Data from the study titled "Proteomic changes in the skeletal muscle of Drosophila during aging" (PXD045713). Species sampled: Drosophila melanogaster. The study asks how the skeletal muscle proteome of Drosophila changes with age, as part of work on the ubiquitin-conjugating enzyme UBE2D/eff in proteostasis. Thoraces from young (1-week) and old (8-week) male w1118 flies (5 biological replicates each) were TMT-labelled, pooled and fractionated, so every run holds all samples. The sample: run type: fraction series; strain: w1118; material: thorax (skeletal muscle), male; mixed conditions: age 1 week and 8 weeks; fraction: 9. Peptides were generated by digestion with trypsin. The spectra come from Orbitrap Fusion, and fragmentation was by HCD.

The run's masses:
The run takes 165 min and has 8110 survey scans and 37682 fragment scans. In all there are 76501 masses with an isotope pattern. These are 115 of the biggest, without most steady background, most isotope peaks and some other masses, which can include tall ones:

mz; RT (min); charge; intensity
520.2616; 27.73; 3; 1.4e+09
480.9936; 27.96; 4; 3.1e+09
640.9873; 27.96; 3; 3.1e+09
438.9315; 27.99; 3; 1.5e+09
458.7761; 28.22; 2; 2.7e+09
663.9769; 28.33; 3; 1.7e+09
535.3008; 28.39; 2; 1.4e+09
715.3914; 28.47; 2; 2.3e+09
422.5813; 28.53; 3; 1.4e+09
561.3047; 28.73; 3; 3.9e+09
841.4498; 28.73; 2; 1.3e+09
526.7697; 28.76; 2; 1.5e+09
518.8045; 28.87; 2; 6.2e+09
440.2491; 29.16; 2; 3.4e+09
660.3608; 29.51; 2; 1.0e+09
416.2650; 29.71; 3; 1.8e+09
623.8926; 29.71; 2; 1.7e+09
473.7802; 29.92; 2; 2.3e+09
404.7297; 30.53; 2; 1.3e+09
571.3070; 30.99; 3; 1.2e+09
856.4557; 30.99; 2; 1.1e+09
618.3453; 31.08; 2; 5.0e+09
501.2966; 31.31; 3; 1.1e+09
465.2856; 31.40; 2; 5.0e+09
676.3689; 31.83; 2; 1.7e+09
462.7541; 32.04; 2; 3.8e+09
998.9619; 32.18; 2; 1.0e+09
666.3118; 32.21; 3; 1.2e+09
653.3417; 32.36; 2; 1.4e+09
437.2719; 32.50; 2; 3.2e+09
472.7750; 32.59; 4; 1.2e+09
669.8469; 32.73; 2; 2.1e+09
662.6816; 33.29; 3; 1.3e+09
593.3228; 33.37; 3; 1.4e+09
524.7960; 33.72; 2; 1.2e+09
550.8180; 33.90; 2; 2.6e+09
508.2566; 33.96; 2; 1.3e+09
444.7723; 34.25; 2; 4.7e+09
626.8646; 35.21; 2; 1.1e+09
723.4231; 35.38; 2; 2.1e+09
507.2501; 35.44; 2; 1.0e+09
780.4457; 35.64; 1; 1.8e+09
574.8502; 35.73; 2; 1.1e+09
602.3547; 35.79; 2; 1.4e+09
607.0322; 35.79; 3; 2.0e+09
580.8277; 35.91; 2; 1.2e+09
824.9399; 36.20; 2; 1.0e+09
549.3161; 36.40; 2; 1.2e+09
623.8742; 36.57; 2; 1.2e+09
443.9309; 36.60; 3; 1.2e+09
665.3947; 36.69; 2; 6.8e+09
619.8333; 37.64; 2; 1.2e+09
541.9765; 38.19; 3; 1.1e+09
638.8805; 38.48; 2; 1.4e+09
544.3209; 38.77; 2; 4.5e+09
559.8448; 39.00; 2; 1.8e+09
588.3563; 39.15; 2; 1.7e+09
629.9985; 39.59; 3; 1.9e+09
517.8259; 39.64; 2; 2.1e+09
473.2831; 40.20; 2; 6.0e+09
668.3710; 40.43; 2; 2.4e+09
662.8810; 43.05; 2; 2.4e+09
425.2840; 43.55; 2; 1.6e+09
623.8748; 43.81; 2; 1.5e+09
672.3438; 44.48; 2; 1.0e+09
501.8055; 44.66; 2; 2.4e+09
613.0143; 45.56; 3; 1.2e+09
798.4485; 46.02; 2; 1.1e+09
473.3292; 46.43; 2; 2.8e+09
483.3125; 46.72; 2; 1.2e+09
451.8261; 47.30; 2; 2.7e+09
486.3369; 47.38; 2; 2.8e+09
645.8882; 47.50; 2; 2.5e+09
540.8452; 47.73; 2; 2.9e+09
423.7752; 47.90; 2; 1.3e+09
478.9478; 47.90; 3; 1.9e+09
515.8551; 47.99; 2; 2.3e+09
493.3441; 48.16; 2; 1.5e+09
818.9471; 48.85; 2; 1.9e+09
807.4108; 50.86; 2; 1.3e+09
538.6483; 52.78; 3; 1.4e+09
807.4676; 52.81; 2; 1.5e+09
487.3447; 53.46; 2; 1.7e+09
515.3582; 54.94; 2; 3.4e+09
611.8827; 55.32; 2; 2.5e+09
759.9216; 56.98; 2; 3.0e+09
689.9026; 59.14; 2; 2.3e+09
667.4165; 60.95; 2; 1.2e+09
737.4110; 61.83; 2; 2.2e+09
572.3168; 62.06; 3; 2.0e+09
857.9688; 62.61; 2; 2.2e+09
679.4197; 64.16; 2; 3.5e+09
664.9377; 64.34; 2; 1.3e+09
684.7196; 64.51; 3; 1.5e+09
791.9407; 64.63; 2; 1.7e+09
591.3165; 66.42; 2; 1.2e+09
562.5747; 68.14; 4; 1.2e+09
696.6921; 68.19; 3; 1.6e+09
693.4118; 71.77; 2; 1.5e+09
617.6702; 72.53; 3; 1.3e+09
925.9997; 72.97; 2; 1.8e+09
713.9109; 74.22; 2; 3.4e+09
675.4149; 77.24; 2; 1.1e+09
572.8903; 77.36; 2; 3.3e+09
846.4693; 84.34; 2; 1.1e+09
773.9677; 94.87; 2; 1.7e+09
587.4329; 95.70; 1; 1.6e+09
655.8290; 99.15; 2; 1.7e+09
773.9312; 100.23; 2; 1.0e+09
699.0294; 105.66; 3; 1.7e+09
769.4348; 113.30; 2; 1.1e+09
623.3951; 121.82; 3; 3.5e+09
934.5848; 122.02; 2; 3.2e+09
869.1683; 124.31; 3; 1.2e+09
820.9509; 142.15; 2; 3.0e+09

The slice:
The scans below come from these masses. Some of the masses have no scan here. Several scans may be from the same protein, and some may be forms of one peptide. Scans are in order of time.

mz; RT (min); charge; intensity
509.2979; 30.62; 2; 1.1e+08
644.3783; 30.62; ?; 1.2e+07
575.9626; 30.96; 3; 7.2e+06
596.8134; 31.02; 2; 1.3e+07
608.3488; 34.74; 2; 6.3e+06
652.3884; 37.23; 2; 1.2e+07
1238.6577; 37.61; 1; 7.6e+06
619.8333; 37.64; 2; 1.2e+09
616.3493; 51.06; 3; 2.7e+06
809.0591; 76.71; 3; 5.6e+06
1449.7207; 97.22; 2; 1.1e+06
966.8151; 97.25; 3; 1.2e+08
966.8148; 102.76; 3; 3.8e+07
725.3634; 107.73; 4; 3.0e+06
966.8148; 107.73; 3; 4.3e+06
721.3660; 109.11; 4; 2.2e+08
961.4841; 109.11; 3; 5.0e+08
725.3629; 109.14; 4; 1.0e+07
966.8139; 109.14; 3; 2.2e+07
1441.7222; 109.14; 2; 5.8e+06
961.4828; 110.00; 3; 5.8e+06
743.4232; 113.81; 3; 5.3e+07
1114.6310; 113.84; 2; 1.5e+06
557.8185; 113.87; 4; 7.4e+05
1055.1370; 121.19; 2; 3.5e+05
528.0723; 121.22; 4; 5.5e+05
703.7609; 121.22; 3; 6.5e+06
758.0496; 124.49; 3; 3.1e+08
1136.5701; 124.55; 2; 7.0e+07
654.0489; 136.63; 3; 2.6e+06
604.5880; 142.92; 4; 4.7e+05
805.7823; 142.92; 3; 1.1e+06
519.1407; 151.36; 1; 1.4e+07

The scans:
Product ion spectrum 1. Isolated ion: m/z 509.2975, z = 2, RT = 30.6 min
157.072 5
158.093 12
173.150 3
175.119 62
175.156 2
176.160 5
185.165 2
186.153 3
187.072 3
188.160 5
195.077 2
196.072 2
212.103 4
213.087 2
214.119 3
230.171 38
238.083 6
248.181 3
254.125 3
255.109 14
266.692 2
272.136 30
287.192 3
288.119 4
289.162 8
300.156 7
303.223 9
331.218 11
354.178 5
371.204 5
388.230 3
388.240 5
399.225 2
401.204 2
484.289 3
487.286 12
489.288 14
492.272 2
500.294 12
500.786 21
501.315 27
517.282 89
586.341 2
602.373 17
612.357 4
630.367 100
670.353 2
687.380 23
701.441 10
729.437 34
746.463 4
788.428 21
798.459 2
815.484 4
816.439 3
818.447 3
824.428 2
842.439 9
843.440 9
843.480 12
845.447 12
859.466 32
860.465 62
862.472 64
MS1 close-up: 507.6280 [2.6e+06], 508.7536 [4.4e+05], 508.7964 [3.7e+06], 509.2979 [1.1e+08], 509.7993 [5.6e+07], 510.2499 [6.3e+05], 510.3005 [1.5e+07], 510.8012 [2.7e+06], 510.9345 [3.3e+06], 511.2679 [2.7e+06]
Annotated peaks: 158.093 [y1-17], 175.119 [y1], 187.072 [GE internal], 214.119 [VN internal], 230.171 [whole tag], 272.136 [y2-17], 289.162 [y2], 300.156 [GEL internal], 303.223 [a1], 331.218 [b1], 371.204 [y3-17], 388.230 [y3], 388.240 [b2], 399.225 [GELV internal], 484.289 [y4-17], 489.288 [a3], 500.294 [parent-18(2+)], 500.786 [parent-17(2+)], 501.315 [y4], 517.282 [b3], 602.373 [a4], 612.357 [b4-18], 630.367 [b4], 670.353 [y6-17], 687.380 [y6], 701.441 [a5], 729.437 [b5], 815.484 [a6], 843.480 [b6]
Top candidate: (tmt)-TGELVNR, almost certain
Protein: Mitochondrial potassium channel ATP-binding subunit (Dmel\CG1824, Q9VYL5)

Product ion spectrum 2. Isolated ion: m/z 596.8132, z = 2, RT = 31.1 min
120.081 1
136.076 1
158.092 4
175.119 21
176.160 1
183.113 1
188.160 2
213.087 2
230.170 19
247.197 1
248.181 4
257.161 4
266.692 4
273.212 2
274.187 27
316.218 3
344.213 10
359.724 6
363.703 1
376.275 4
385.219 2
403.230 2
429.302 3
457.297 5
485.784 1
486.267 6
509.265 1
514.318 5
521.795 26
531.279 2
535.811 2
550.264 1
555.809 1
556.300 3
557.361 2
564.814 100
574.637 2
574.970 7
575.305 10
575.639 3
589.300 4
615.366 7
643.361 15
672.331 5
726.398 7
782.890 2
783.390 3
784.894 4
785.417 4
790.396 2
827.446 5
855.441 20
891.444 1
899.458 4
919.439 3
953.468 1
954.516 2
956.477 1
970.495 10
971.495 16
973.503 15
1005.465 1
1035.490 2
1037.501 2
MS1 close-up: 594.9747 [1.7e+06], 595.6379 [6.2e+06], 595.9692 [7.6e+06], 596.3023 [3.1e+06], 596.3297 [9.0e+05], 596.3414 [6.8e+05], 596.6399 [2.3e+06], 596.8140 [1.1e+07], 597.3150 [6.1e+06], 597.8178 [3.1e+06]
Annotated peaks: 158.092 [y1-17], 175.119 [y1], 230.170 [whole tag], 257.161 [y2-17], 274.187 [y2], 316.218 [a1], 344.213 [b1], 385.219 [y3-18], 403.230 [y3], 429.302 [a2], 457.297 [b2], 486.267 [y4-64], 514.318 [b3], 550.264 [y4], 564.814 [parent-64(2+)], 615.366 [a4], 643.361 [b4], 672.331 [y6-64], 726.398 [b5-64], 785.417 [y7-64], 790.396 [b5], 855.441 [b6-64], 891.444 [a6], 919.439 [b6]
Top candidate: (tmt)-NLGEM(ox)EVR, almost certain
Protein: 26S proteasome non-ATPase regulatory subunit 6 (Rpn7, Q9V3G7)

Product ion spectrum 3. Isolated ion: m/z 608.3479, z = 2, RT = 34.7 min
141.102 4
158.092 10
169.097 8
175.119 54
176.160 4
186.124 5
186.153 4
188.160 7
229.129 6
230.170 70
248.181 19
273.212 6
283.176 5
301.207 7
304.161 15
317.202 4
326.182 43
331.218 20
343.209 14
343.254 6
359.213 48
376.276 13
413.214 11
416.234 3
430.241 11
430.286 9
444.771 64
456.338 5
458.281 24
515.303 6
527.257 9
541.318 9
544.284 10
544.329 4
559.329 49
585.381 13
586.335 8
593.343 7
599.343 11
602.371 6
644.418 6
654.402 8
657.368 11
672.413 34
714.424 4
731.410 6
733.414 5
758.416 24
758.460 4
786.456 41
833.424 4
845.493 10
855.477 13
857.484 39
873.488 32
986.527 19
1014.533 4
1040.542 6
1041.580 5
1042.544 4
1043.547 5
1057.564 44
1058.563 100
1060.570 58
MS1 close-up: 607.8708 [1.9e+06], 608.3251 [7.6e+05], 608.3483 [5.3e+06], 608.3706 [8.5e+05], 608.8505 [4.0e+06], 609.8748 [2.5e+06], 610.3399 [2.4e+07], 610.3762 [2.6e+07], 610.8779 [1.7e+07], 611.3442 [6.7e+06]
Annotated peaks: 141.102 [PA-28 internal], 158.092 [y1-17], 169.097 [PA internal], 175.119 [y1], 229.129 [y2-17], 230.170 [whole tag], 326.182 [y3-17], 331.218 [a1], 343.209 [y3], 359.213 [b1], 413.214 [y4-17], 430.241 [y4], 430.286 [a2], 458.281 [b2], 527.257 [y5-17], 541.318 [b3-18], 544.284 [y5], 559.329 [b3], 599.343 [parent-18(2+)], 644.418 [a4], 654.402 [b4-18], 657.368 [y6], 672.413 [b4], 758.416 [y7], 758.460 [a5], 786.456 [b5], 845.493 [a6], 855.477 [b6-18], 857.484 [y8], 873.488 [b6], 1041.580 [b8]
Top candidate: (tmt)-EVTINSPAR, almost certain
Protein: Cubilin homolog (Cubn, Q9W332)

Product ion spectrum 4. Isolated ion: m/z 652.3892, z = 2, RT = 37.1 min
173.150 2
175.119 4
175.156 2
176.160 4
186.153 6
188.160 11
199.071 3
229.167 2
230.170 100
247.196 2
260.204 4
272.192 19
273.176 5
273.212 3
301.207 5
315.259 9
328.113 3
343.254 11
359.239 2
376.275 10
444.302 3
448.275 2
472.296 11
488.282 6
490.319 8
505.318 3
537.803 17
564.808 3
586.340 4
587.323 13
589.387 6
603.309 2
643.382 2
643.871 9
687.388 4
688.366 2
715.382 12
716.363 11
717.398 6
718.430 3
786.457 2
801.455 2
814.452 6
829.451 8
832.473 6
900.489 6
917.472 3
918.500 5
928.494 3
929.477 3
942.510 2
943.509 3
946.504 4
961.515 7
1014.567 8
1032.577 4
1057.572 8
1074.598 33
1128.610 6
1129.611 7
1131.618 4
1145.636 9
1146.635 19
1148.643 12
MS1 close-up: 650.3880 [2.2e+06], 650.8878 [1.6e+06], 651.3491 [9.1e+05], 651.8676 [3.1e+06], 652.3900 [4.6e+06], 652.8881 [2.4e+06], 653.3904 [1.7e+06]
Annotated peaks: 230.170 [whole tag], 315.259 [a1], 343.254 [b1], 376.275 [y1], 444.302 [a2], 472.296 [b2], 490.319 [y2], 586.340 [b3], 589.387 [y3], 643.382 [parent-18(2+)], 643.871 [parent-17(2+)], 687.388 [a4], 715.382 [b4], 718.430 [y4], 786.457 [a5], 814.452 [b5], 832.473 [y5], 928.494 [b6], 943.509 [y6-18], 961.515 [y6]
Top candidate: (tmt)-LENEVNK(tmt), highly likely
Protein: Enhancer of mRNA-decapping protein 4 homolog (Ge-1, Q9VKK1)

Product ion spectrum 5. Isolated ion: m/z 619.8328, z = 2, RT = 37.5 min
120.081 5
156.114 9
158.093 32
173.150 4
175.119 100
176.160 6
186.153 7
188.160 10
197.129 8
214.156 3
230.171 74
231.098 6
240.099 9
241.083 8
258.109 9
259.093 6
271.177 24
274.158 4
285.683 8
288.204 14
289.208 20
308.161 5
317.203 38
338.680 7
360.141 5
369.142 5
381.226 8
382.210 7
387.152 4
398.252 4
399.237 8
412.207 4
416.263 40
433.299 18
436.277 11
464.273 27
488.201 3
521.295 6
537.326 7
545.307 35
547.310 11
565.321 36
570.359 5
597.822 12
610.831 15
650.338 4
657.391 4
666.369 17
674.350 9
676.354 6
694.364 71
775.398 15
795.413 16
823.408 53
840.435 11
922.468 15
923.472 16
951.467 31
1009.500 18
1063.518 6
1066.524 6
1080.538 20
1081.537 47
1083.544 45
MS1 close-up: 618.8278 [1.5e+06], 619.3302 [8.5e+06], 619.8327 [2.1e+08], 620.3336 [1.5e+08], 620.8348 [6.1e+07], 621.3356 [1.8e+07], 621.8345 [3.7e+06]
Annotated peaks: 120.081 [immonium F], 158.093 [y1-17], 175.119 [y1], 230.171 [whole tag], 231.098 [TE internal], 240.099 [EQ-18 internal], 241.083 [EE-18 internal], 258.109 [EQ internal], 259.093 [EE internal], 271.177 [y2-17], 288.204 [y2], 289.208 [a1], 317.203 [b1], 360.141 [TEE internal], 369.142 [EEQ-18 internal], 387.152 [EEQ internal], 398.252 [y3-18], 399.237 [y3-17], 416.263 [y3], 436.277 [a2], 464.273 [b2], 488.201 [TEEQ internal], 537.326 [a3], 545.307 [y4], 547.310 [b3-18], 565.321 [b3], 610.831 [parent-18(2+)], 666.369 [a4], 674.350 [y5], 676.354 [b4-18], 694.364 [b4], 775.398 [y6], 795.413 [a5], 823.408 [b5], 922.468 [y7], 923.472 [a6], 951.467 [b6]
Top candidate: (tmt)-SFTEEQLR, almost certain
Protein: GH21596p (Dmel\CG5023, Q9I7J0)

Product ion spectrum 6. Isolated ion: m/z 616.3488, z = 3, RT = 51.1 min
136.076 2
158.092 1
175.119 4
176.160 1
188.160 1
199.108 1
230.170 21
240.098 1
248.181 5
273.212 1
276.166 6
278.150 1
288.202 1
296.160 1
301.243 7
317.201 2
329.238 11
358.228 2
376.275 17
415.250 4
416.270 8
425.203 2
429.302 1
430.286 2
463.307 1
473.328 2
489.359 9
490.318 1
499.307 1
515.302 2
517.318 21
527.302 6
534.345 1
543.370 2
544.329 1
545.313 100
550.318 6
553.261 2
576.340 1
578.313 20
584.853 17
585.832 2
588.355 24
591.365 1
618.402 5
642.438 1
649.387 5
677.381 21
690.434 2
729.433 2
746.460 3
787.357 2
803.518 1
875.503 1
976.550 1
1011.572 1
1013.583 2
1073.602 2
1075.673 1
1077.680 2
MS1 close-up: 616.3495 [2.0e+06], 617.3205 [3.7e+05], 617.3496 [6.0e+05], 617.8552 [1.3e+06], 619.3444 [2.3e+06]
Annotated peaks: 136.076 [immonium Y], 230.170 [whole tag], 278.150 [PPT-18 internal], 296.160 [PPT internal], 358.228 [b1], 376.275 [y1], 415.250 [b2], 425.203 [PPTE internal], 489.359 [y2], 550.318 [a3], 553.261 [PPTEQ internal], 578.313 [b3], 585.832 [y8(2+)], 618.402 [y3], 649.387 [a4], 677.381 [b4], 729.433 [y4-17], 746.460 [y4], 875.503 [y5], 976.550 [y6], 1073.602 [y7]
Top candidate: (tmt)-QGYVPPTEQEIK(tmt), almost certain
Protein: RE36877p (Dmel\CG15706, Q8MRB2)

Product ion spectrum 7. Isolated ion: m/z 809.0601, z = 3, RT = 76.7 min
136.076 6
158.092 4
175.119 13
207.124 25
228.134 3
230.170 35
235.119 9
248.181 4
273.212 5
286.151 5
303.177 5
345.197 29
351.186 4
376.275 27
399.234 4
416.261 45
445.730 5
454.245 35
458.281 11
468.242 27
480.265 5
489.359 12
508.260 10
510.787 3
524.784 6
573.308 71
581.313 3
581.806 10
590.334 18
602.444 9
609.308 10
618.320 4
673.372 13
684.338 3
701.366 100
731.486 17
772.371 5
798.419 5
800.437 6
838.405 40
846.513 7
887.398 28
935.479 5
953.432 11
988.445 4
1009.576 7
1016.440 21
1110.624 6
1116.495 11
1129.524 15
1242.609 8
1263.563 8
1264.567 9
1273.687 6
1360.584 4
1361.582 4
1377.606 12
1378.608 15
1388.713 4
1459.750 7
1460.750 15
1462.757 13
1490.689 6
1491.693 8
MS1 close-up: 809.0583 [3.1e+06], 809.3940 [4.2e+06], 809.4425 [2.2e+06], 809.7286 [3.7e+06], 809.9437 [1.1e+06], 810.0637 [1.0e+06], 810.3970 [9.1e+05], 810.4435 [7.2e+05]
Annotated peaks: 136.076 [immonium Y], 158.092 [y1-17], 175.119 [y1], 207.124 [PH-28 internal], 228.134 [LN internal], 230.170 [whole tag], 235.119 [PH internal], 286.151 [y3-17], 303.177 [y3], 345.197 [b1], 399.234 [y4-17], 416.261 [y4], 458.281 [b2], 468.242 [b6(2+)], 524.784 [b7(2+)], 573.308 [b3], 581.806 [b8(2+)], 618.320 [y6], 673.372 [a4], 684.338 [b4-17], 701.366 [b4], 798.419 [b5], 838.405 [y8], 935.479 [b6], 953.432 [y9], 1116.495 [y10], 1263.563 [y11], 1264.567 [y11+i], 1360.584 [y12-17], 1361.582 [y12-17+i], 1377.606 [y12], 1378.608 [y12+i], 1490.689 [y13], 1491.693 [y13+i]
Top candidate: (tmt)-DLDQPHLNFYDGYSDIGAR, almost certain
Protein: Cubilin homolog (Cubn, Q9W332)
Another precursor seems to contribute: (tmt)-DYTYDELLK(tmt)/2 at m/z 809.44, with 376.275 [y1], 489.359 [y2], 508.260 [b2], 602.444 [y3], 609.308 [b3], 731.486 [y4], 772.371 [b4], 846.513 [y5], 887.398 [b5], 1009.576 [y6], 1016.440 [b6], 1110.624 [y7], 1129.524 [b7], 1242.609 [b8], 1273.687 [y8]

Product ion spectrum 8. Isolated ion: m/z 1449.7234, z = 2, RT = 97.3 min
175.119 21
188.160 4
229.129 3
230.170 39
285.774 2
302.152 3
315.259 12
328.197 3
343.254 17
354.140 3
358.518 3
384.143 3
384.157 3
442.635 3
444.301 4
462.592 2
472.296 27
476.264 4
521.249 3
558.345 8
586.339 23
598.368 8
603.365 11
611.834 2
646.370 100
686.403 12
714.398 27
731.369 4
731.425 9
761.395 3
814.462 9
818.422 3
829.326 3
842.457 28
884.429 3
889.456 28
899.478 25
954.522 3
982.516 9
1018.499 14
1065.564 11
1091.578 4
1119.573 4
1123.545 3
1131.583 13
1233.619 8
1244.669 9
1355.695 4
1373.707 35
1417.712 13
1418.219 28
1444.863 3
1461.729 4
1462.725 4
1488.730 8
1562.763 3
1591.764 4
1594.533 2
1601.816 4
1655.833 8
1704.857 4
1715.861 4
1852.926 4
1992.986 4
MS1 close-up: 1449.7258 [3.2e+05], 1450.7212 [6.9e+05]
Annotated peaks: 175.119 [y1], 229.129 [y2-17], 230.170 [whole tag], 302.152 [GIM internal], 315.259 [a1], 328.197 [y3-17], 343.254 [b1], 444.301 [a2], 472.296 [b2], 476.264 [y4], 558.345 [a3], 586.339 [b3], 646.370 [y6], 686.403 [a4], 714.398 [b4], 761.395 [y7], 814.462 [a5], 818.422 [y8], 842.457 [b5], 884.429 [b13(2+)], 889.456 [y9], 899.478 [b6], 982.516 [b7-64], 1018.499 [y10], 1119.573 [b8-64], 1131.583 [y11], 1233.619 [b9-64], 1244.669 [y12], 1355.695 [y13-18], 1373.707 [y13], 1417.712 [parent-64(2+)], 1418.219 [parent-64(2+)+i], 1461.729 [b11-64], 1462.725 [b11-64+i], 1488.730 [y14], 1601.816 [y15], 1715.861 [y16], 1852.926 [y17], 1992.986 [y19-64]
Top candidate: (tmt)-IENQQGM(ox)HNLDEIIEAGDGIMVAR, almost certain
Protein: Pyruvate kinase (Pyk, O62619)

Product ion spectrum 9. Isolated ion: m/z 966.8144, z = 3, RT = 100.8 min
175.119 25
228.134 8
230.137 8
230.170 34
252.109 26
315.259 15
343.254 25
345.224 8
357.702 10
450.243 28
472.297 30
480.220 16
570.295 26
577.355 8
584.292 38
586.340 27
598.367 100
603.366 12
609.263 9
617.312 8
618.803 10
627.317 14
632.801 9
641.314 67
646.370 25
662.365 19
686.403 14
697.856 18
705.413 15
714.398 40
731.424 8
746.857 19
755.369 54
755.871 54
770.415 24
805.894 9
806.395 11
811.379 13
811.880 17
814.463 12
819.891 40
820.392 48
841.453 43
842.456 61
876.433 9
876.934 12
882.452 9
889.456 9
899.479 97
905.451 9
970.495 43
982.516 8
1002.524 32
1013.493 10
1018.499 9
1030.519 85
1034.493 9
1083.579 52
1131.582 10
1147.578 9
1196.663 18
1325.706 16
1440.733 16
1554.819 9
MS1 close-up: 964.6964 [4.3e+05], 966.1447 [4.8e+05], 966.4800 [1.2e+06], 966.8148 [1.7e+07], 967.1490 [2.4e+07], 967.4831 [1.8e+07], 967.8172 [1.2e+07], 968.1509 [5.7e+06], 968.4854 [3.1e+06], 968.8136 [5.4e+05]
The same neutral mass as scan 8, at another charge, but 4 min later. A modification may sit on another residue here, which would move the fragments between the two sites. The peaks in common include that scan's b1, b2, b3, b4, b5, b6 and y1.
Annotated peaks: 175.119 [y1], 228.134 [NL internal], 230.170 [whole tag], 252.109 [HN internal], 315.259 [a1], 343.254 [b1], 345.224 [y3], 472.297 [b2], 480.220 [HNLD internal], 584.292 [b8(2+)], 586.340 [b3], 598.367 [y6-64], 632.801 [b9-17(2+)], 641.314 [b9(2+)], 662.365 [y6], 686.403 [a4], 697.856 [b10(2+)], 714.398 [b4], 746.857 [b11-17(2+)], 755.369 [b11(2+)], 755.871 [b11(2+)+i], 770.415 [y8-64], 811.379 [b12-17(2+)], 811.880 [b12-17(2+)+i], 814.463 [a5], 819.891 [b12(2+)], 820.392 [b12(2+)+i], 841.453 [y9-64], 842.456 [b5], 876.433 [b13(2+)], 876.934 [b13(2+)+i], 882.452 [b6-17], 899.479 [b6], 905.451 [y9], 970.495 [y10-64], 1002.524 [a7], 1013.493 [b7-17], 1030.519 [b7], 1034.493 [y10], 1083.579 [y11-64], 1147.578 [y11], 1196.663 [y12-64], 1325.706 [y13-64], 1440.733 [y14-64]
Top candidate: (tmt)-IENQQGMHNLDEIIEAGDGIM(ox)VAR, almost certain
Protein: Pyruvate kinase (Pyk, O62619)

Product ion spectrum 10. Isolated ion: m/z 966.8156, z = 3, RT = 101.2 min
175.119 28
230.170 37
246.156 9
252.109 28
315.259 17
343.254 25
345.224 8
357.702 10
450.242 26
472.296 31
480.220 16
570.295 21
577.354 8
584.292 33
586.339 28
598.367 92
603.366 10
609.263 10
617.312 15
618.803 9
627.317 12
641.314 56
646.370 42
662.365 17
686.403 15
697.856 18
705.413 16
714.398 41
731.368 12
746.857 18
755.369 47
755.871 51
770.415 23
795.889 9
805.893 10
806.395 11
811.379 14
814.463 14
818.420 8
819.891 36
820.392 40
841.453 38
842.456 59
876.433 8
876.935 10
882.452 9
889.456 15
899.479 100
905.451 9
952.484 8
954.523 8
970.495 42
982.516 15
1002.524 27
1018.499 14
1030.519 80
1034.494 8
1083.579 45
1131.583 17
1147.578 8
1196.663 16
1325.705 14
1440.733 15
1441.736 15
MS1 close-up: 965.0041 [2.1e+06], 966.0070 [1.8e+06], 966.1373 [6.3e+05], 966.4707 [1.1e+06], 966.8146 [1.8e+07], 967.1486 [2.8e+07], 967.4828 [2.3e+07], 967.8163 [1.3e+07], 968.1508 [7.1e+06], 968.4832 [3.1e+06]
Same precursor as scan 9 and at about the same time. Shared peaks include scan 9's b12(2+), b13(2+), y1, y3, y6, y9, y10 and y11.
Annotated peaks: 175.119 [y1], 230.170 [whole tag], 246.156 [y2], 252.109 [HN internal], 315.259 [a1], 343.254 [b1], 345.224 [y3], 472.296 [b2], 480.220 [HNLD internal], 584.292 [b8(2+)], 586.339 [b3], 598.367 [y6-64], 641.314 [b9(2+)], 662.365 [y6], 686.403 [a4], 697.856 [b10(2+)], 714.398 [b4], 746.857 [b11-17(2+)], 755.369 [b11(2+)], 755.871 [b11(2+)+i], 770.415 [y8-64], 811.379 [b12-17(2+)], 814.463 [a5], 819.891 [b12(2+)], 820.392 [b12(2+)+i], 841.453 [y9-64], 842.456 [b5], 876.433 [b13(2+)], 876.935 [b13(2+)+i], 882.452 [b6-17], 899.479 [b6], 905.451 [y9], 970.495 [y10-64], 1002.524 [a7], 1030.519 [b7], 1034.494 [y10], 1083.579 [y11-64], 1147.578 [y11], 1196.663 [y12-64], 1325.705 [y13-64], 1440.733 [y14-64], 1441.736 [y14-64+i]
Top candidate: (tmt)-IENQQGMHNLDEIIEAGDGIM(ox)VAR, almost certain
Protein: Pyruvate kinase (Pyk, O62619)

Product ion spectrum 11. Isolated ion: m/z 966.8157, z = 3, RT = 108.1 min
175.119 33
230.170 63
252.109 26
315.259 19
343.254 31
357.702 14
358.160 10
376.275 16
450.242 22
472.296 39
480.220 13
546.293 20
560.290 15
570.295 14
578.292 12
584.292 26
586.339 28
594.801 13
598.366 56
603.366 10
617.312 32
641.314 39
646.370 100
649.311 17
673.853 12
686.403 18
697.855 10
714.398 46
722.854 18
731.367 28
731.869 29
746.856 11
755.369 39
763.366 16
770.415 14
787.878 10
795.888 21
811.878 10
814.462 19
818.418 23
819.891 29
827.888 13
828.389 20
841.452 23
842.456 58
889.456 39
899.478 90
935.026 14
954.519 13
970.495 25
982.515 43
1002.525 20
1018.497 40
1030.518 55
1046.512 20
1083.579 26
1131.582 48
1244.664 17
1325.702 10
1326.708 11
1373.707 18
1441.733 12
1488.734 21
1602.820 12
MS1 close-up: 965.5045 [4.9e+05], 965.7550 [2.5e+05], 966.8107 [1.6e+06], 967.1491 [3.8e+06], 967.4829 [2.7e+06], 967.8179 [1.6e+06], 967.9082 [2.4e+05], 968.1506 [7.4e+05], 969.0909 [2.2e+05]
Same precursor as scan 10, but 7 min later. A modification may sit on another residue here, which would move the fragments between the two sites. The peaks in common include that scan's b1, b2, b3, b4, b5, b6 and y1.
Annotated peaks: 175.119 [y1], 230.170 [whole tag], 252.109 [HN internal], 315.259 [a1], 343.254 [b1], 358.160 [LDE internal], 472.296 [b2], 480.220 [HNLD internal], 586.339 [b3], 646.370 [y6], 649.311 [b9(2+)], 686.403 [a4], 714.398 [b4], 763.366 [b11(2+)], 814.462 [a5], 818.418 [y8], 827.888 [b12(2+)], 828.389 [b12(2+)+i], 842.456 [b5], 889.456 [y9], 899.478 [b6], 982.515 [b7-64], 1018.497 [y10], 1046.512 [b7], 1131.582 [y11], 1244.664 [y12], 1373.707 [y13], 1488.734 [y14]
Top candidate: (tmt)-IENQQGM(ox)HNLDEIIEAGDGIMVAR, almost certain
Protein: Pyruvate kinase (Pyk, O62619)

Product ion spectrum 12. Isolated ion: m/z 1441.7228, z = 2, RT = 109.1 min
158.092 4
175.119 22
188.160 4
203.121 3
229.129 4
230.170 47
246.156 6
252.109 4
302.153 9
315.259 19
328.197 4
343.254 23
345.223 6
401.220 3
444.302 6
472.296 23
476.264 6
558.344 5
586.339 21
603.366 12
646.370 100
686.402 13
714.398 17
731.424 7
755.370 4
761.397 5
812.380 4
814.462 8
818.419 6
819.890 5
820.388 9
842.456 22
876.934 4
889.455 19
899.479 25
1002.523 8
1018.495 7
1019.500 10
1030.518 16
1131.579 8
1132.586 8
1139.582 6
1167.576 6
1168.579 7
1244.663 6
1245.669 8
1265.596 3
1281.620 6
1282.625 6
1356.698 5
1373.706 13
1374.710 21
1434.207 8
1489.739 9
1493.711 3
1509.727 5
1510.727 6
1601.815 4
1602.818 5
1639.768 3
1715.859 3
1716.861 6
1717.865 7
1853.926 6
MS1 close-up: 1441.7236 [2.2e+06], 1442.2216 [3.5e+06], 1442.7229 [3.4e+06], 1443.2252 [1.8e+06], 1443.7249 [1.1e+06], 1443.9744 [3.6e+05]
Against scan 9, this peptide measures about 15.99 Da lighter. Shared peaks include scan 9's b3, b4, b5, b6, b7, b12(2+), y1 and y3. Shifted by that mass: scan 9's y6 to 646.370, y9 to 889.455, y10 to 1018.495, y11 to 1131.579.
Annotated peaks: 158.092 [y1-17], 175.119 [y1], 229.129 [y2-17], 230.170 [whole tag], 246.156 [y2], 252.109 [HN internal], 302.153 [GIM internal], 315.259 [a1], 328.197 [y3-17], 343.254 [b1], 345.223 [y3], 401.220 [GIMV internal], 444.302 [a2], 472.296 [b2], 476.264 [y4], 558.344 [a3], 586.339 [b3], 646.370 [y6], 686.402 [a4], 714.398 [b4], 761.397 [y7], 814.462 [a5], 818.419 [y8], 819.890 [b12(2+)], 820.388 [b12(2+)+i], 842.456 [b5], 889.455 [y9], 899.479 [b6], 1002.523 [a7], 1018.495 [y10], 1030.518 [b7], 1131.579 [y11], 1132.586 [y11+i], 1139.582 [a8], 1167.576 [b8], 1168.579 [b8+i], 1244.663 [y12], 1245.669 [y12+i], 1281.620 [b9], 1282.625 [b9+i], 1373.706 [y13], 1374.710 [y13+i], 1509.727 [b11], 1510.727 [b11+i], 1601.815 [y15], 1602.818 [y15+i], 1715.859 [y16], 1716.861 [y16+i], 1717.865 [y16+2i]
Top candidate: (tmt)-IENQQGMHNLDEIIEAGDGIMVAR, almost certain
Protein: Pyruvate kinase (Pyk, O62619)

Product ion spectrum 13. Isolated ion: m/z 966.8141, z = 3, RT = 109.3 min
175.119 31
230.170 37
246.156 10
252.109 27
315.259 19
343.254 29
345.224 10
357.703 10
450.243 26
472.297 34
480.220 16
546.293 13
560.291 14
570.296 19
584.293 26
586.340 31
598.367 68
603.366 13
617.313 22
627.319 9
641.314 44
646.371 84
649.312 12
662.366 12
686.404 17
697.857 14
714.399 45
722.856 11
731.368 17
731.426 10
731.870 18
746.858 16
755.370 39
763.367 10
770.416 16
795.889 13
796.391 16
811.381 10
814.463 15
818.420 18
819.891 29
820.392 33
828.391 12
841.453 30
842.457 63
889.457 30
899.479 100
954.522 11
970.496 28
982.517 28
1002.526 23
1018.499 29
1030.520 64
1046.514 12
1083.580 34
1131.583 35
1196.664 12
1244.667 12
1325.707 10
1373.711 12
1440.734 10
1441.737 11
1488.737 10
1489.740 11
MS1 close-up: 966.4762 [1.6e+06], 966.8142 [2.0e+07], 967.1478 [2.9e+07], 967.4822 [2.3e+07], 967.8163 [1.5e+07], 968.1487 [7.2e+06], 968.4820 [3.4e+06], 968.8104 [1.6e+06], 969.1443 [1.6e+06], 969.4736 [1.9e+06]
Same precursor as scan 9, but 8 min later. A modification may sit on another residue here, which would move the fragments between the two sites. The peaks in common include that scan's b1, b2, b3, b4, b5, b6, y1 and y3.
Annotated peaks: 175.119 [y1], 230.170 [whole tag], 246.156 [y2], 252.109 [HN internal], 315.259 [a1], 343.254 [b1], 345.224 [y3], 472.297 [b2], 480.220 [HNLD internal], 586.340 [b3], 646.371 [y6], 649.312 [b9(2+)], 686.404 [a4], 714.399 [b4], 763.367 [b11(2+)], 814.463 [a5], 818.420 [y8], 842.457 [b5], 889.457 [y9], 899.479 [b6], 982.517 [b7-64], 1018.499 [y10], 1046.514 [b7], 1131.583 [y11], 1244.667 [y12], 1373.711 [y13], 1488.737 [y14], 1489.740 [y14+i]
Top candidate: (tmt)-IENQQGM(ox)HNLDEIIEAGDGIMVAR, highly likely
Protein: Pyruvate kinase (Pyk, O62619)

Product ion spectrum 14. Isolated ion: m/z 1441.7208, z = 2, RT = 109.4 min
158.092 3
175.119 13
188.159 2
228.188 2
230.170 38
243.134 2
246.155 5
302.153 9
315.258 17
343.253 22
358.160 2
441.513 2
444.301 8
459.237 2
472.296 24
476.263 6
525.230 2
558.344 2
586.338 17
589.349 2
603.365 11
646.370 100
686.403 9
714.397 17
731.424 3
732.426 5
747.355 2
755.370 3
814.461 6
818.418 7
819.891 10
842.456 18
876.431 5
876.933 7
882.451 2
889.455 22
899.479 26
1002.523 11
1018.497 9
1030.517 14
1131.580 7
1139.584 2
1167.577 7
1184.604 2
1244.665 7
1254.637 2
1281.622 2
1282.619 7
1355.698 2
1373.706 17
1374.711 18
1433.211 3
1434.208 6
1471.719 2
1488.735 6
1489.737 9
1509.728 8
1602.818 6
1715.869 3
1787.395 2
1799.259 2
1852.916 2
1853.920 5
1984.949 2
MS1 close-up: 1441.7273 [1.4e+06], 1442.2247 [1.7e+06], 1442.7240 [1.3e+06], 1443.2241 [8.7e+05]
The same precursor as scan 12 and at about the same time. Shared peaks include that scan's y6, y8, y9, y10, y11, y12, y13 and y16.
Annotated peaks: 158.092 [y1-17], 175.119 [y1], 230.170 [whole tag], 243.134 [EI internal], 246.155 [y2], 302.153 [GIM internal], 315.258 [a1], 343.253 [b1], 358.160 [LDE internal], 444.301 [a2], 459.237 [y4-17], 472.296 [b2], 476.263 [y4], 558.344 [a3], 586.338 [b3], 589.349 [y5], 646.370 [y6], 686.403 [a4], 714.397 [b4], 814.461 [a5], 818.418 [y8], 819.891 [b12(2+)], 842.456 [b5], 876.431 [b13(2+)], 876.933 [b13(2+)+i], 882.451 [b6-17], 889.455 [y9], 899.479 [b6], 1002.523 [a7], 1018.497 [y10], 1030.517 [b7], 1131.580 [y11], 1139.584 [a8], 1167.577 [b8], 1244.665 [y12], 1281.622 [b9], 1355.698 [y13-18], 1373.706 [y13], 1374.711 [y13+i], 1433.211 [parent-17(2+)], 1471.719 [y14-17], 1488.735 [y14], 1489.737 [y14+i], 1509.728 [b11], 1715.869 [y16], 1852.916 [y17]
Top candidate: (tmt)-IENQQGMHNLDEIIEAGDGIMVAR, almost certain
Protein: Pyruvate kinase (Pyk, O62619)

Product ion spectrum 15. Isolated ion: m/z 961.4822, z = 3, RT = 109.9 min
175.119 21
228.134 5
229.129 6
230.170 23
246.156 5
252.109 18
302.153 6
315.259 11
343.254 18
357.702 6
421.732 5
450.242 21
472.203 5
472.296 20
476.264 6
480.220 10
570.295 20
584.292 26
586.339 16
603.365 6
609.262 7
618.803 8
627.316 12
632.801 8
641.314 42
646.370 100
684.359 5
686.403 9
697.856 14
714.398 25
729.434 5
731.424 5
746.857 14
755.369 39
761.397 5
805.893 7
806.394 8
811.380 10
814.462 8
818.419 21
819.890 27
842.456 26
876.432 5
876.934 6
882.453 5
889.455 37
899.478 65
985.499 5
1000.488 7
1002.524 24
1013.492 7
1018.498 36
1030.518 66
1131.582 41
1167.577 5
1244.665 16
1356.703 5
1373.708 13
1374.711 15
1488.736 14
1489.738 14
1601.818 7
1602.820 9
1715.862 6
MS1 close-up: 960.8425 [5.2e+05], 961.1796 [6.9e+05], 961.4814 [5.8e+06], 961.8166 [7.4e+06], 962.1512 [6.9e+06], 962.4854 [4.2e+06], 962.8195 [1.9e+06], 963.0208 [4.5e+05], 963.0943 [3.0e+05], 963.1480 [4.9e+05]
Same neutral mass as scan 14, at another charge and at about the same time. The peaks in common include scan 14's y8, y9, y10, y11, y12, y13, y14 and y16.
Annotated peaks: 175.119 [y1], 228.134 [NL internal], 229.129 [y2-17], 230.170 [whole tag], 246.156 [y2], 252.109 [HN internal], 302.153 [GIM internal], 315.259 [a1], 343.254 [b1], 472.203 [NLDE internal], 472.296 [b2], 476.264 [y4], 480.220 [HNLD internal], 584.292 [b8(2+)], 586.339 [b3], 632.801 [b9-17(2+)], 641.314 [b9(2+)], 646.370 [y6], 686.403 [a4], 697.856 [b10(2+)], 714.398 [b4], 746.857 [b11-17(2+)], 755.369 [b11(2+)], 761.397 [y7], 811.380 [b12-17(2+)], 814.462 [a5], 818.419 [y8], 819.890 [b12(2+)], 842.456 [b5], 876.432 [b13(2+)], 876.934 [b13(2+)+i], 882.453 [b6-17], 889.455 [y9], 899.478 [b6], 1000.488 [y10-18], 1002.524 [a7], 1013.492 [b7-17], 1018.498 [y10], 1030.518 [b7], 1131.582 [y11], 1167.577 [b8], 1244.665 [y12], 1373.708 [y13], 1374.711 [y13+i], 1488.736 [y14], 1489.738 [y14+i], 1601.818 [y15], 1602.820 [y15+i], 1715.862 [y16]
Top candidate: (tmt)-IENQQGMHNLDEIIEAGDGIMVAR, almost certain
Protein: Pyruvate kinase (Pyk, O62619)

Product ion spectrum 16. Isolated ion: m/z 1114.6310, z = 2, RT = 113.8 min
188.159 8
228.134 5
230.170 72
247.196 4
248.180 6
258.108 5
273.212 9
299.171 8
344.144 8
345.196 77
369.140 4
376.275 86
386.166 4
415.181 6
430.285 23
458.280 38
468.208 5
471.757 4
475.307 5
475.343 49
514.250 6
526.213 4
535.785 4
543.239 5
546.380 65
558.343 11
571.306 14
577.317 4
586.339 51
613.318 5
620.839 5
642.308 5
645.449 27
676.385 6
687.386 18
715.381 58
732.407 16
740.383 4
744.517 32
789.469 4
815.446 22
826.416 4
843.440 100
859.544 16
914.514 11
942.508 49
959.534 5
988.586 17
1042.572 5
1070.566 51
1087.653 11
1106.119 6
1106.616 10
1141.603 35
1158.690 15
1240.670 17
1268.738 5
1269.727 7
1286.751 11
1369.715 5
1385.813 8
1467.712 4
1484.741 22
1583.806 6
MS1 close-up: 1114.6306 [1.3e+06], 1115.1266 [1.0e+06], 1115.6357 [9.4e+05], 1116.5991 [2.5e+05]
Annotated peaks: 228.134 [QV internal], 230.170 [whole tag], 258.108 [QE internal], 299.171 [VQA internal], 344.144 [VED internal], 345.196 [b1], 376.275 [y1], 386.166 [QEQ internal], 415.181 [AVED internal], 430.285 [a2], 458.280 [b2], 475.343 [y2], 546.380 [y3], 558.343 [a3], 586.339 [b3], 645.449 [y4], 687.386 [a4], 715.381 [b4], 744.517 [y5], 815.446 [a5], 826.416 [b5-17], 843.440 [b5], 859.544 [y6], 914.514 [a6], 942.508 [b6], 988.586 [y7], 1042.572 [a7], 1070.566 [b7], 1087.653 [y8], 1106.119 [parent-17(2+)], 1106.616 [parent-17(2+)+i], 1141.603 [b8], 1158.690 [y9], 1240.670 [b9], 1268.738 [y10-18], 1269.727 [y10-17], 1286.751 [y10], 1369.715 [b10], 1385.813 [y11], 1467.712 [b11-17], 1484.741 [b11], 1583.806 [b12]
Top candidate: (tmt)-DIQEQVQAVEDVVAVK(tmt), almost certain
Protein: Mitochondrial potassium channel ATP-binding subunit (Dmel\CG1824, Q9VYL5)

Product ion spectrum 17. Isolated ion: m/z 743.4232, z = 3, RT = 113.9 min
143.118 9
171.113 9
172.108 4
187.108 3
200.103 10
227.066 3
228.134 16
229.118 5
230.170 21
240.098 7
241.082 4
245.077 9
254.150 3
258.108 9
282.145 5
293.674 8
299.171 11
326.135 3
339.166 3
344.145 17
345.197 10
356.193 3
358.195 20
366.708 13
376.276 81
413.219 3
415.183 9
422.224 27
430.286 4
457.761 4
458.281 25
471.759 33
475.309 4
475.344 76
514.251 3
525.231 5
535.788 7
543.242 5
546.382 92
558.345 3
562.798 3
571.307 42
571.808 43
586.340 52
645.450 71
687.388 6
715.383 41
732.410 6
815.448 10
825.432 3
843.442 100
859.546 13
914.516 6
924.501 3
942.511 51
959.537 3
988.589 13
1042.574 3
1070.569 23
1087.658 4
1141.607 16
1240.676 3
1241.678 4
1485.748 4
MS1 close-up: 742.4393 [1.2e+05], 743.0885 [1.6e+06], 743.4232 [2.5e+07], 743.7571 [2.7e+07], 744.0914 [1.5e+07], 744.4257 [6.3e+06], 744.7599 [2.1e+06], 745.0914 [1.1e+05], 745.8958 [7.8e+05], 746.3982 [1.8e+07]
The same neutral mass as scan 16, at another charge and at about the same time. Shared peaks include scan 16's b9, y1, y2, y3, y4, y6, y7 and y8.
Annotated peaks: 143.118 [AV-28 internal], 171.113 [AV internal], 172.108 [QA-28 internal], 200.103 [QA internal], 227.066 [ED-18 internal], 228.134 [QV internal], 229.118 [VE internal], 230.170 [whole tag], 240.098 [QE-18 internal], 245.077 [ED internal], 258.108 [QE internal], 299.171 [VQA internal], 326.135 [VED-18 internal], 344.145 [VED internal], 345.197 [b1], 356.193 [QVQ internal], 376.276 [y1], 415.183 [AVED internal], 430.286 [a2], 458.281 [b2], 475.344 [y2], 546.382 [y3], 558.345 [a3], 586.340 [b3], 645.450 [y4], 687.388 [a4], 715.383 [b4], 815.448 [a5], 825.432 [b5-18], 843.442 [b5], 859.546 [y6], 914.516 [a6], 924.501 [b6-18], 942.511 [b6], 988.589 [y7], 1042.574 [a7], 1070.569 [b7], 1087.658 [y8], 1141.607 [b8], 1240.676 [b9], 1241.678 [b9+i]
Top candidate: (tmt)-DIQEQVQAVEDVVAVK(tmt), almost certain
Protein: Mitochondrial potassium channel ATP-binding subunit (Dmel\CG1824, Q9VYL5)

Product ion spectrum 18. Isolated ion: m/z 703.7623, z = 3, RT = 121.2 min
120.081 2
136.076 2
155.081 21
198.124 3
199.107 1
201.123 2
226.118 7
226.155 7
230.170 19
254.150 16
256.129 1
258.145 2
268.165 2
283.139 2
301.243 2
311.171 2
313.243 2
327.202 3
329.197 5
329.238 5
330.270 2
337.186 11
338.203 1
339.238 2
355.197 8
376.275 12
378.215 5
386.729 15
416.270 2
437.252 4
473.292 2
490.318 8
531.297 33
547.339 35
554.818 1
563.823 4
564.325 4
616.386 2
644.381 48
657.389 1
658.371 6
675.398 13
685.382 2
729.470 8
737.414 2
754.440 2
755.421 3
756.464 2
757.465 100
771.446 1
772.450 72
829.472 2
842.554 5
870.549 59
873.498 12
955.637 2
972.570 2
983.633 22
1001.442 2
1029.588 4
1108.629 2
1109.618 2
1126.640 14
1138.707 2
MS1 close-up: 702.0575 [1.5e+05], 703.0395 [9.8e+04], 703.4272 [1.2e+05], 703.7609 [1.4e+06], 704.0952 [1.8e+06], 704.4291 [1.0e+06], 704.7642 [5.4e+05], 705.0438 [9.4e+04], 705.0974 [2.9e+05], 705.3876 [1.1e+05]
Annotated peaks: 155.081 [PG internal], 198.124 [PQ-28 internal], 199.107 [TP internal], 201.123 [VT internal], 226.118 [PQ internal], 230.170 [whole tag], 254.150 [PGV internal], 258.145 [GVT internal], 268.165 [LPG internal], 283.139 [PQG internal], 301.243 [a1], 329.238 [b1], 338.203 [y4(2+)], 355.197 [PGVT internal], 376.275 [y1], 378.215 [y5-17(2+)], 386.729 [y5(2+)], 416.270 [b2], 437.252 [y6(2+)], 473.292 [y2-17], 490.318 [y2], 531.297 [b3], 547.339 [y3], 554.818 [y9-18(2+)], 563.823 [y9(2+)], 564.325 [y9(2+)+i], 616.386 [a4], 644.381 [b4], 657.389 [y4-18], 658.371 [y4-17], 675.398 [y4], 729.470 [a5], 755.421 [y5-17], 757.465 [b5], 772.450 [y5], 842.554 [a6], 870.549 [b6], 873.498 [y6], 955.637 [a7], 972.570 [y7], 983.633 [b7], 1029.588 [y8], 1108.629 [y9-18], 1109.618 [y9-17], 1126.640 [y9]
Top candidate: (tmt)-VSDLLILPGVTPQGNK(tmt), almost certain
Protein: RH61816p (Dmel\CG3091, Q9W503)

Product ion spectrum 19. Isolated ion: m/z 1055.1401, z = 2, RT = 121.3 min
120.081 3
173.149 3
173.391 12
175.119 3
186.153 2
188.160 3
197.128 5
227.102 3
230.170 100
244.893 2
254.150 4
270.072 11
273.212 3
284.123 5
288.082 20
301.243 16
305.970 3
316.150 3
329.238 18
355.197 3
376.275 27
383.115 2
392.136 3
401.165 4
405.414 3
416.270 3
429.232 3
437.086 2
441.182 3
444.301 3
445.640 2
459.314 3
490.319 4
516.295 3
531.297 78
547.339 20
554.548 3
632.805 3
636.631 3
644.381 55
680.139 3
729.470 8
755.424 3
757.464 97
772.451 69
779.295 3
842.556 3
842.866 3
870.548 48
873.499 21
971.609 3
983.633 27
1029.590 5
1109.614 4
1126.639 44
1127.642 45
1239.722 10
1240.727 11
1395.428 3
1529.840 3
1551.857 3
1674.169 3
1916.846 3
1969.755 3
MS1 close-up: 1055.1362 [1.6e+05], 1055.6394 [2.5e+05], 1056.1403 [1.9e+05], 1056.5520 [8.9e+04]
Same neutral mass as scan 18, at another charge and at about the same time. The peaks in common include that scan's b7, y1, y2, y3, y5, y6, y8 and y9.
Annotated peaks: 230.170 [whole tag], 254.150 [PGV internal], 301.243 [a1], 316.150 [SDL internal], 329.238 [b1], 355.197 [PGVT internal], 376.275 [y1], 416.270 [b2], 429.232 [SDLL internal], 490.319 [y2], 531.297 [b3], 547.339 [y3], 644.381 [b4], 729.470 [a5], 755.424 [y5-17], 757.464 [b5], 772.451 [y5], 842.556 [a6], 870.548 [b6], 873.499 [y6], 983.633 [b7], 1029.590 [y8], 1109.614 [y9-17], 1126.639 [y9], 1127.642 [y9+i], 1239.722 [y10], 1240.727 [y10+i]
Top candidate: (tmt)-VSDLLILPGVTPQGNK(tmt), almost certain
Protein: RH61816p (Dmel\CG3091, Q9W503)

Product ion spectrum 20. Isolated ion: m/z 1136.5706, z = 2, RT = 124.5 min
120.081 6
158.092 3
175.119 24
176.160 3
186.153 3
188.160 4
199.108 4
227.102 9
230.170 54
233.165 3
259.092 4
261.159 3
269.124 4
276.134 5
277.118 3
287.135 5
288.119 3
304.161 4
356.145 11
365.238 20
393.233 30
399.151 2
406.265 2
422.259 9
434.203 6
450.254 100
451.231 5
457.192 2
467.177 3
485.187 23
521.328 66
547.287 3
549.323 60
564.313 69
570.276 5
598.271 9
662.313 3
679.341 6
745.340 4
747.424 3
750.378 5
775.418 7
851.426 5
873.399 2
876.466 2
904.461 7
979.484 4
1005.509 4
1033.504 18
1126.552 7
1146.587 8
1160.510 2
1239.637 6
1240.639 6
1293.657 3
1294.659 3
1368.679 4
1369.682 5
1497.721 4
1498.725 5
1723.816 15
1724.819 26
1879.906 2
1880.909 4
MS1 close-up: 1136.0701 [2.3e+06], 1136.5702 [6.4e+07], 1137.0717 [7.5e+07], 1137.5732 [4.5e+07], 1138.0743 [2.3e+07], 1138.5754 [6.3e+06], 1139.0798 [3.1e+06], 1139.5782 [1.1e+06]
Annotated peaks: 120.081 [immonium F], 158.092 [y1-17], 175.119 [y1], 199.108 [PE-28 internal], 227.102 [PE internal], 230.170 [whole tag], 233.165 [IF-28 internal], 259.092 [EE internal], 261.159 [IF internal], 276.134 [FQ internal], 277.118 [FE internal], 287.135 [y2-17], 288.119 [TAD internal], 304.161 [y2], 356.145 [PEE internal], 365.238 [a1], 393.233 [b1], 422.259 [a2], 434.203 [y3-17], 450.254 [b2], 451.231 [y3], 485.187 [PEEE internal], 521.328 [a3], 547.287 [y4-17], 549.323 [b3], 564.313 [y4], 598.271 [PEEEI internal], 662.313 [y5-17], 679.341 [y5], 745.340 [PEEEIF internal], 747.424 [a5], 750.378 [y6], 775.418 [b5], 851.426 [y7], 876.466 [a6], 904.461 [b6], 979.484 [y8], 1005.509 [a7], 1033.504 [b7], 1126.552 [y9], 1146.587 [b8], 1239.637 [y10], 1240.639 [y10+i], 1293.657 [b9], 1294.659 [b9+i], 1368.679 [y11], 1369.682 [y11+i], 1497.721 [y12], 1498.725 [y12+i], 1723.816 [y14], 1724.819 [y14+i], 1879.906 [y16], 1880.909 [y16+i]
Top candidate: (tmt)-YGVPEEEIFQTADLFER, almost certain
Protein: GH21596p (Dmel\CG5023, Q9I7J0)

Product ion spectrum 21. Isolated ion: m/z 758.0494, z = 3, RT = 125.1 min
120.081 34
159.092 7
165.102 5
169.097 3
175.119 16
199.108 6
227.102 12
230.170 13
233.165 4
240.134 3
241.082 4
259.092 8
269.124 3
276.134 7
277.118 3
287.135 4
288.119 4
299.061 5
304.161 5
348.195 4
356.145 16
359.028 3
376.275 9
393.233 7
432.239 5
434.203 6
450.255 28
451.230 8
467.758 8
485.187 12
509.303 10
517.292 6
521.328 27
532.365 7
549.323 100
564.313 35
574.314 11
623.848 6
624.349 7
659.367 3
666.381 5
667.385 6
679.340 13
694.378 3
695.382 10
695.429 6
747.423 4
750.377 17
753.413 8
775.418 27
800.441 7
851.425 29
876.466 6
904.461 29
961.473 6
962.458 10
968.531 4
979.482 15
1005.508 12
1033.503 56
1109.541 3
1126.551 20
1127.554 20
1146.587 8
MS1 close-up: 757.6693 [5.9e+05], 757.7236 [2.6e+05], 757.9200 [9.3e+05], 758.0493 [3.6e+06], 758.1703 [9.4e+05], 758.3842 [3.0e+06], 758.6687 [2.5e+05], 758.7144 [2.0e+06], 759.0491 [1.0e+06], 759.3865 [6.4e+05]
The same neutral mass as scan 20, at another charge. Shared peaks include that scan's y2, y3, y4, y5, y6, y7, y8 and y9.
Annotated peaks: 120.081 [immonium F], 175.119 [y1], 199.108 [PE-28 internal], 227.102 [PE internal], 230.170 [whole tag], 241.082 [EE-18 internal], 259.092 [EE internal], 276.134 [FQ internal], 277.118 [FE internal], 287.135 [y2-17], 288.119 [TAD internal], 304.161 [y2], 356.145 [PEE internal], 393.233 [b1], 432.239 [b2-18], 434.203 [y3-17], 450.255 [b2], 451.230 [y3], 485.187 [PEEE internal], 521.328 [a3], 549.323 [b3], 564.313 [y4], 679.340 [y5], 747.423 [a5], 750.377 [y6], 775.418 [b5], 851.425 [y7], 876.466 [a6], 904.461 [b6], 961.473 [y8-18], 962.458 [y8-17], 979.482 [y8], 1005.508 [a7], 1033.503 [b7], 1126.551 [y9], 1127.554 [y9+i], 1146.587 [b8]
Top candidate: (tmt)-YGVPEEEIFQTADLFER, almost certain
Protein: GH21596p (Dmel\CG5023, Q9I7J0)

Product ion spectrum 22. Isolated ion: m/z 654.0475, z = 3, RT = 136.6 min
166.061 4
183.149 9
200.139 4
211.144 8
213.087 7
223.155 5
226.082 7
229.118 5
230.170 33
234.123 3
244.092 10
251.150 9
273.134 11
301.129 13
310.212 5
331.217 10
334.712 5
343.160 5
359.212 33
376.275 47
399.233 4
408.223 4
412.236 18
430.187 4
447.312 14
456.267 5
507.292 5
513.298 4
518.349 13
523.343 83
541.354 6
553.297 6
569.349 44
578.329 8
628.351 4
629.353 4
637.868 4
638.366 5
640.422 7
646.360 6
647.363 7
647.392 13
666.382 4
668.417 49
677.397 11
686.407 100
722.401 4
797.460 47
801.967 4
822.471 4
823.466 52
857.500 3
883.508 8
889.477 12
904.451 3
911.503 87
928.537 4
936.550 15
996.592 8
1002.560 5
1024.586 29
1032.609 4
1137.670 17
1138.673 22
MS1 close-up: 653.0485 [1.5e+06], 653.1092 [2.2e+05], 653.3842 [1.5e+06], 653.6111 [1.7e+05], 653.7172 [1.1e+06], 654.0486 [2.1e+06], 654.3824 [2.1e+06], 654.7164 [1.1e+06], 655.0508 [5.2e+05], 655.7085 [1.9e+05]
Annotated peaks: 183.149 [PL-28 internal], 211.144 [PL internal], 223.155 [LH-28 internal], 226.082 [EN-18 internal], 229.118 [VE internal], 230.170 [whole tag], 244.092 [EN internal], 251.150 [LH internal], 273.134 [HY-28 internal], 301.129 [HY internal], 310.212 [PLV internal], 331.217 [a1], 343.160 [VEN internal], 359.212 [b1], 376.275 [y1], 412.236 [y4(2+)], 456.267 [b2], 523.343 [y2], 541.354 [a3], 553.297 [PLVEN internal], 569.349 [b3], 629.353 [b9-17(2+)], 637.868 [b9(2+)], 638.366 [b9(2+)+i], 640.422 [a4], 666.382 [PLVENI internal], 668.417 [b4], 686.407 [y3], 797.460 [b5], 823.466 [y4], 883.508 [a6], 911.503 [b6], 936.550 [y5], 996.592 [a7], 1024.586 [b7], 1032.609 [y6-17], 1137.670 [b8], 1138.673 [b8+i]
Top candidate: (tmt)-EPLVENILHYFK(tmt), almost certain
Protein: NADH dehydrogenase [ubiquinone] 1 alpha subcomplex assembly factor 4 (NdufAF4, Q9VH39)

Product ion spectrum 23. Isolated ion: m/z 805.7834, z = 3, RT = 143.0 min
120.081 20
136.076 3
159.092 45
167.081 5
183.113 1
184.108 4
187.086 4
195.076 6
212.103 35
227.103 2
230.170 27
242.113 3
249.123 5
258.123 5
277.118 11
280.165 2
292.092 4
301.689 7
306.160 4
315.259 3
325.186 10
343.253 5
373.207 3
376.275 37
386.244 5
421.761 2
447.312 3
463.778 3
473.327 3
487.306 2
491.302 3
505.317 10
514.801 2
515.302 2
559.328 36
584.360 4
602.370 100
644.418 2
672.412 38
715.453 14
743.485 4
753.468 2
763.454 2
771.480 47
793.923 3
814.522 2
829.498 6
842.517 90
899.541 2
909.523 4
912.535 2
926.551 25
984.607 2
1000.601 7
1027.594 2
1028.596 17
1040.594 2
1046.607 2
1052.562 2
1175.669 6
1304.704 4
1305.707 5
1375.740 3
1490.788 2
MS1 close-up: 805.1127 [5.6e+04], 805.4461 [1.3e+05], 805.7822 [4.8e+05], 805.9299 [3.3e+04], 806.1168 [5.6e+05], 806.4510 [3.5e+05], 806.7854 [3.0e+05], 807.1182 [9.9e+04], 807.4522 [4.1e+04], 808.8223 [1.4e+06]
Annotated peaks: 120.081 [immonium F], 159.092 [immonium W], 184.108 [NP-28 internal], 212.103 [NP internal], 227.103 [PE internal], 230.170 [whole tag], 249.123 [FE-28 internal], 258.123 [AW internal], 277.118 [FE internal], 301.689 [y3(2+)], 315.259 [a1], 325.186 [PNL internal], 343.253 [b1], 376.275 [y1], 463.778 [y6(2+)], 487.306 [y2-18], 505.317 [y2], 559.328 [b3], 584.360 [y3-18], 602.370 [y3], 644.418 [a4], 672.412 [b4], 715.453 [y4], 743.485 [a5], 753.468 [b5-18], 771.480 [b5], 814.522 [a6], 829.498 [y5], 842.517 [b6], 909.523 [y6-17], 926.551 [y6], 1000.601 [a7], 1028.596 [b7], 1040.594 [y7], 1175.669 [b8], 1304.704 [b9], 1305.707 [b9+i], 1375.740 [b10]
Top candidate: (tmt)-LTDLVAWFEANPNLPEK(tmt), almost certain
Protein: RH61816p (Dmel\CG3091, Q9W503)

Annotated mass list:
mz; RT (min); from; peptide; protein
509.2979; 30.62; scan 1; (tmt)-TGELVNR; Mitochondrial potassium channel ATP-binding subunit (Q9VYL5)
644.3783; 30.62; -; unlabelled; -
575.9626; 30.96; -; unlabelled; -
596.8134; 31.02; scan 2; (tmt)-NLGEM(ox)EVR; Rpn7
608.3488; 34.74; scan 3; (tmt)-EVTINSPAR; Cubn
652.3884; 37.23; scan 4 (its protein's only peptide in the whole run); (tmt)-LENEVNK(tmt); Ge-1 (rests on one peptide)
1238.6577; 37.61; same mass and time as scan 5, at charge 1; (tmt)-SFTEEQLR; GH21596p (Q9I7J0)
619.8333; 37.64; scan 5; (tmt)-SFTEEQLR; GH21596p (Q9I7J0)
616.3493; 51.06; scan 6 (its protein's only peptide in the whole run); (tmt)-QGYVPPTEQEIK(tmt); RE36877p (Q8MRB2) (rests on one peptide)
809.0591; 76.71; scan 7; (tmt)-DLDQPHLNFYDGYSDIGAR; Cubn
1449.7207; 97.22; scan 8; (tmt)-IENQQGM(ox)HNLDEIIEAGDGIMVAR; Pyk
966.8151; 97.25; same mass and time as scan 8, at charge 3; (tmt)-IENQQGM(ox)HNLDEIIEAGDGIMVAR; Pyk
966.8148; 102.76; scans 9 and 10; (tmt)-IENQQGMHNLDEIIEAGDGIM(ox)VAR; Pyk
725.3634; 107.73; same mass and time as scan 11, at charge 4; (tmt)-IENQQGM(ox)HNLDEIIEAGDGIMVAR; Pyk
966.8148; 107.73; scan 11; (tmt)-IENQQGM(ox)HNLDEIIEAGDGIMVAR; Pyk
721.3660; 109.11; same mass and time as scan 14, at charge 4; (tmt)-IENQQGMHNLDEIIEAGDGIMVAR; Pyk
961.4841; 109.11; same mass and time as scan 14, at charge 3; (tmt)-IENQQGMHNLDEIIEAGDGIMVAR; Pyk
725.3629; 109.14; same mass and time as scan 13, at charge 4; (tmt)-IENQQGM(ox)HNLDEIIEAGDGIMVAR; Pyk
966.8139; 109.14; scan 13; (tmt)-IENQQGM(ox)HNLDEIIEAGDGIMVAR; Pyk
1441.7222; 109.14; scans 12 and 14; (tmt)-IENQQGMHNLDEIIEAGDGIMVAR; Pyk
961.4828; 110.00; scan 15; (tmt)-IENQQGMHNLDEIIEAGDGIMVAR; Pyk
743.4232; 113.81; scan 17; (tmt)-DIQEQVQAVEDVVAVK(tmt); Mitochondrial potassium channel ATP-binding subunit (Q9VYL5)
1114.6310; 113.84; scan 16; (tmt)-DIQEQVQAVEDVVAVK(tmt); Mitochondrial potassium channel ATP-binding subunit (Q9VYL5)
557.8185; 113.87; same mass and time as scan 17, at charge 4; (tmt)-DIQEQVQAVEDVVAVK(tmt); Mitochondrial potassium channel ATP-binding subunit (Q9VYL5)
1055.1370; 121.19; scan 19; (tmt)-VSDLLILPGVTPQGNK(tmt); RH61816p (Q9W503)
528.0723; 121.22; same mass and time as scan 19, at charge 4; (tmt)-VSDLLILPGVTPQGNK(tmt); RH61816p (Q9W503)
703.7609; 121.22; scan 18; (tmt)-VSDLLILPGVTPQGNK(tmt); RH61816p (Q9W503)
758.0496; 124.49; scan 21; (tmt)-YGVPEEEIFQTADLFER; GH21596p (Q9I7J0)
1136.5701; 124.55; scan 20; (tmt)-YGVPEEEIFQTADLFER; GH21596p (Q9I7J0)
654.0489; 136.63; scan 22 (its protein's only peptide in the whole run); (tmt)-EPLVENILHYFK(tmt); NdufAF4 (rests on one peptide)
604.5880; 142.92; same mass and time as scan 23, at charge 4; (tmt)-LTDLVAWFEANPNLPEK(tmt); RH61816p (Q9W503)
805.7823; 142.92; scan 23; (tmt)-LTDLVAWFEANPNLPEK(tmt); RH61816p (Q9W503)
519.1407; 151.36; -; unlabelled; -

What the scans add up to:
- Scans 1, 16 and 17: 2 peptides of Mitochondrial potassium channel ATP-binding subunit (Dmel\CG1824, Q9VYL5). These scans cover residues 238-244 and 704-719 of its 761 residues.
- Scans 3 and 7: 2 peptides of Cubilin homolog (Cubn, Q9W332). These scans cover residues 1950-1968 and 3382-3390 of its 3750 residues.
- Scans 5, 20 and 21: 2 peptides of GH21596p (Dmel\CG5023, Q9I7J0). These scans cover residues 77-93 and 132-139 of its 169 residues.
- Scans 18, 19 and 23: 2 peptides of RH61816p (Dmel\CG3091, Q9W503). These scans cover residues 26-42 and 96-111 of its 303 residues.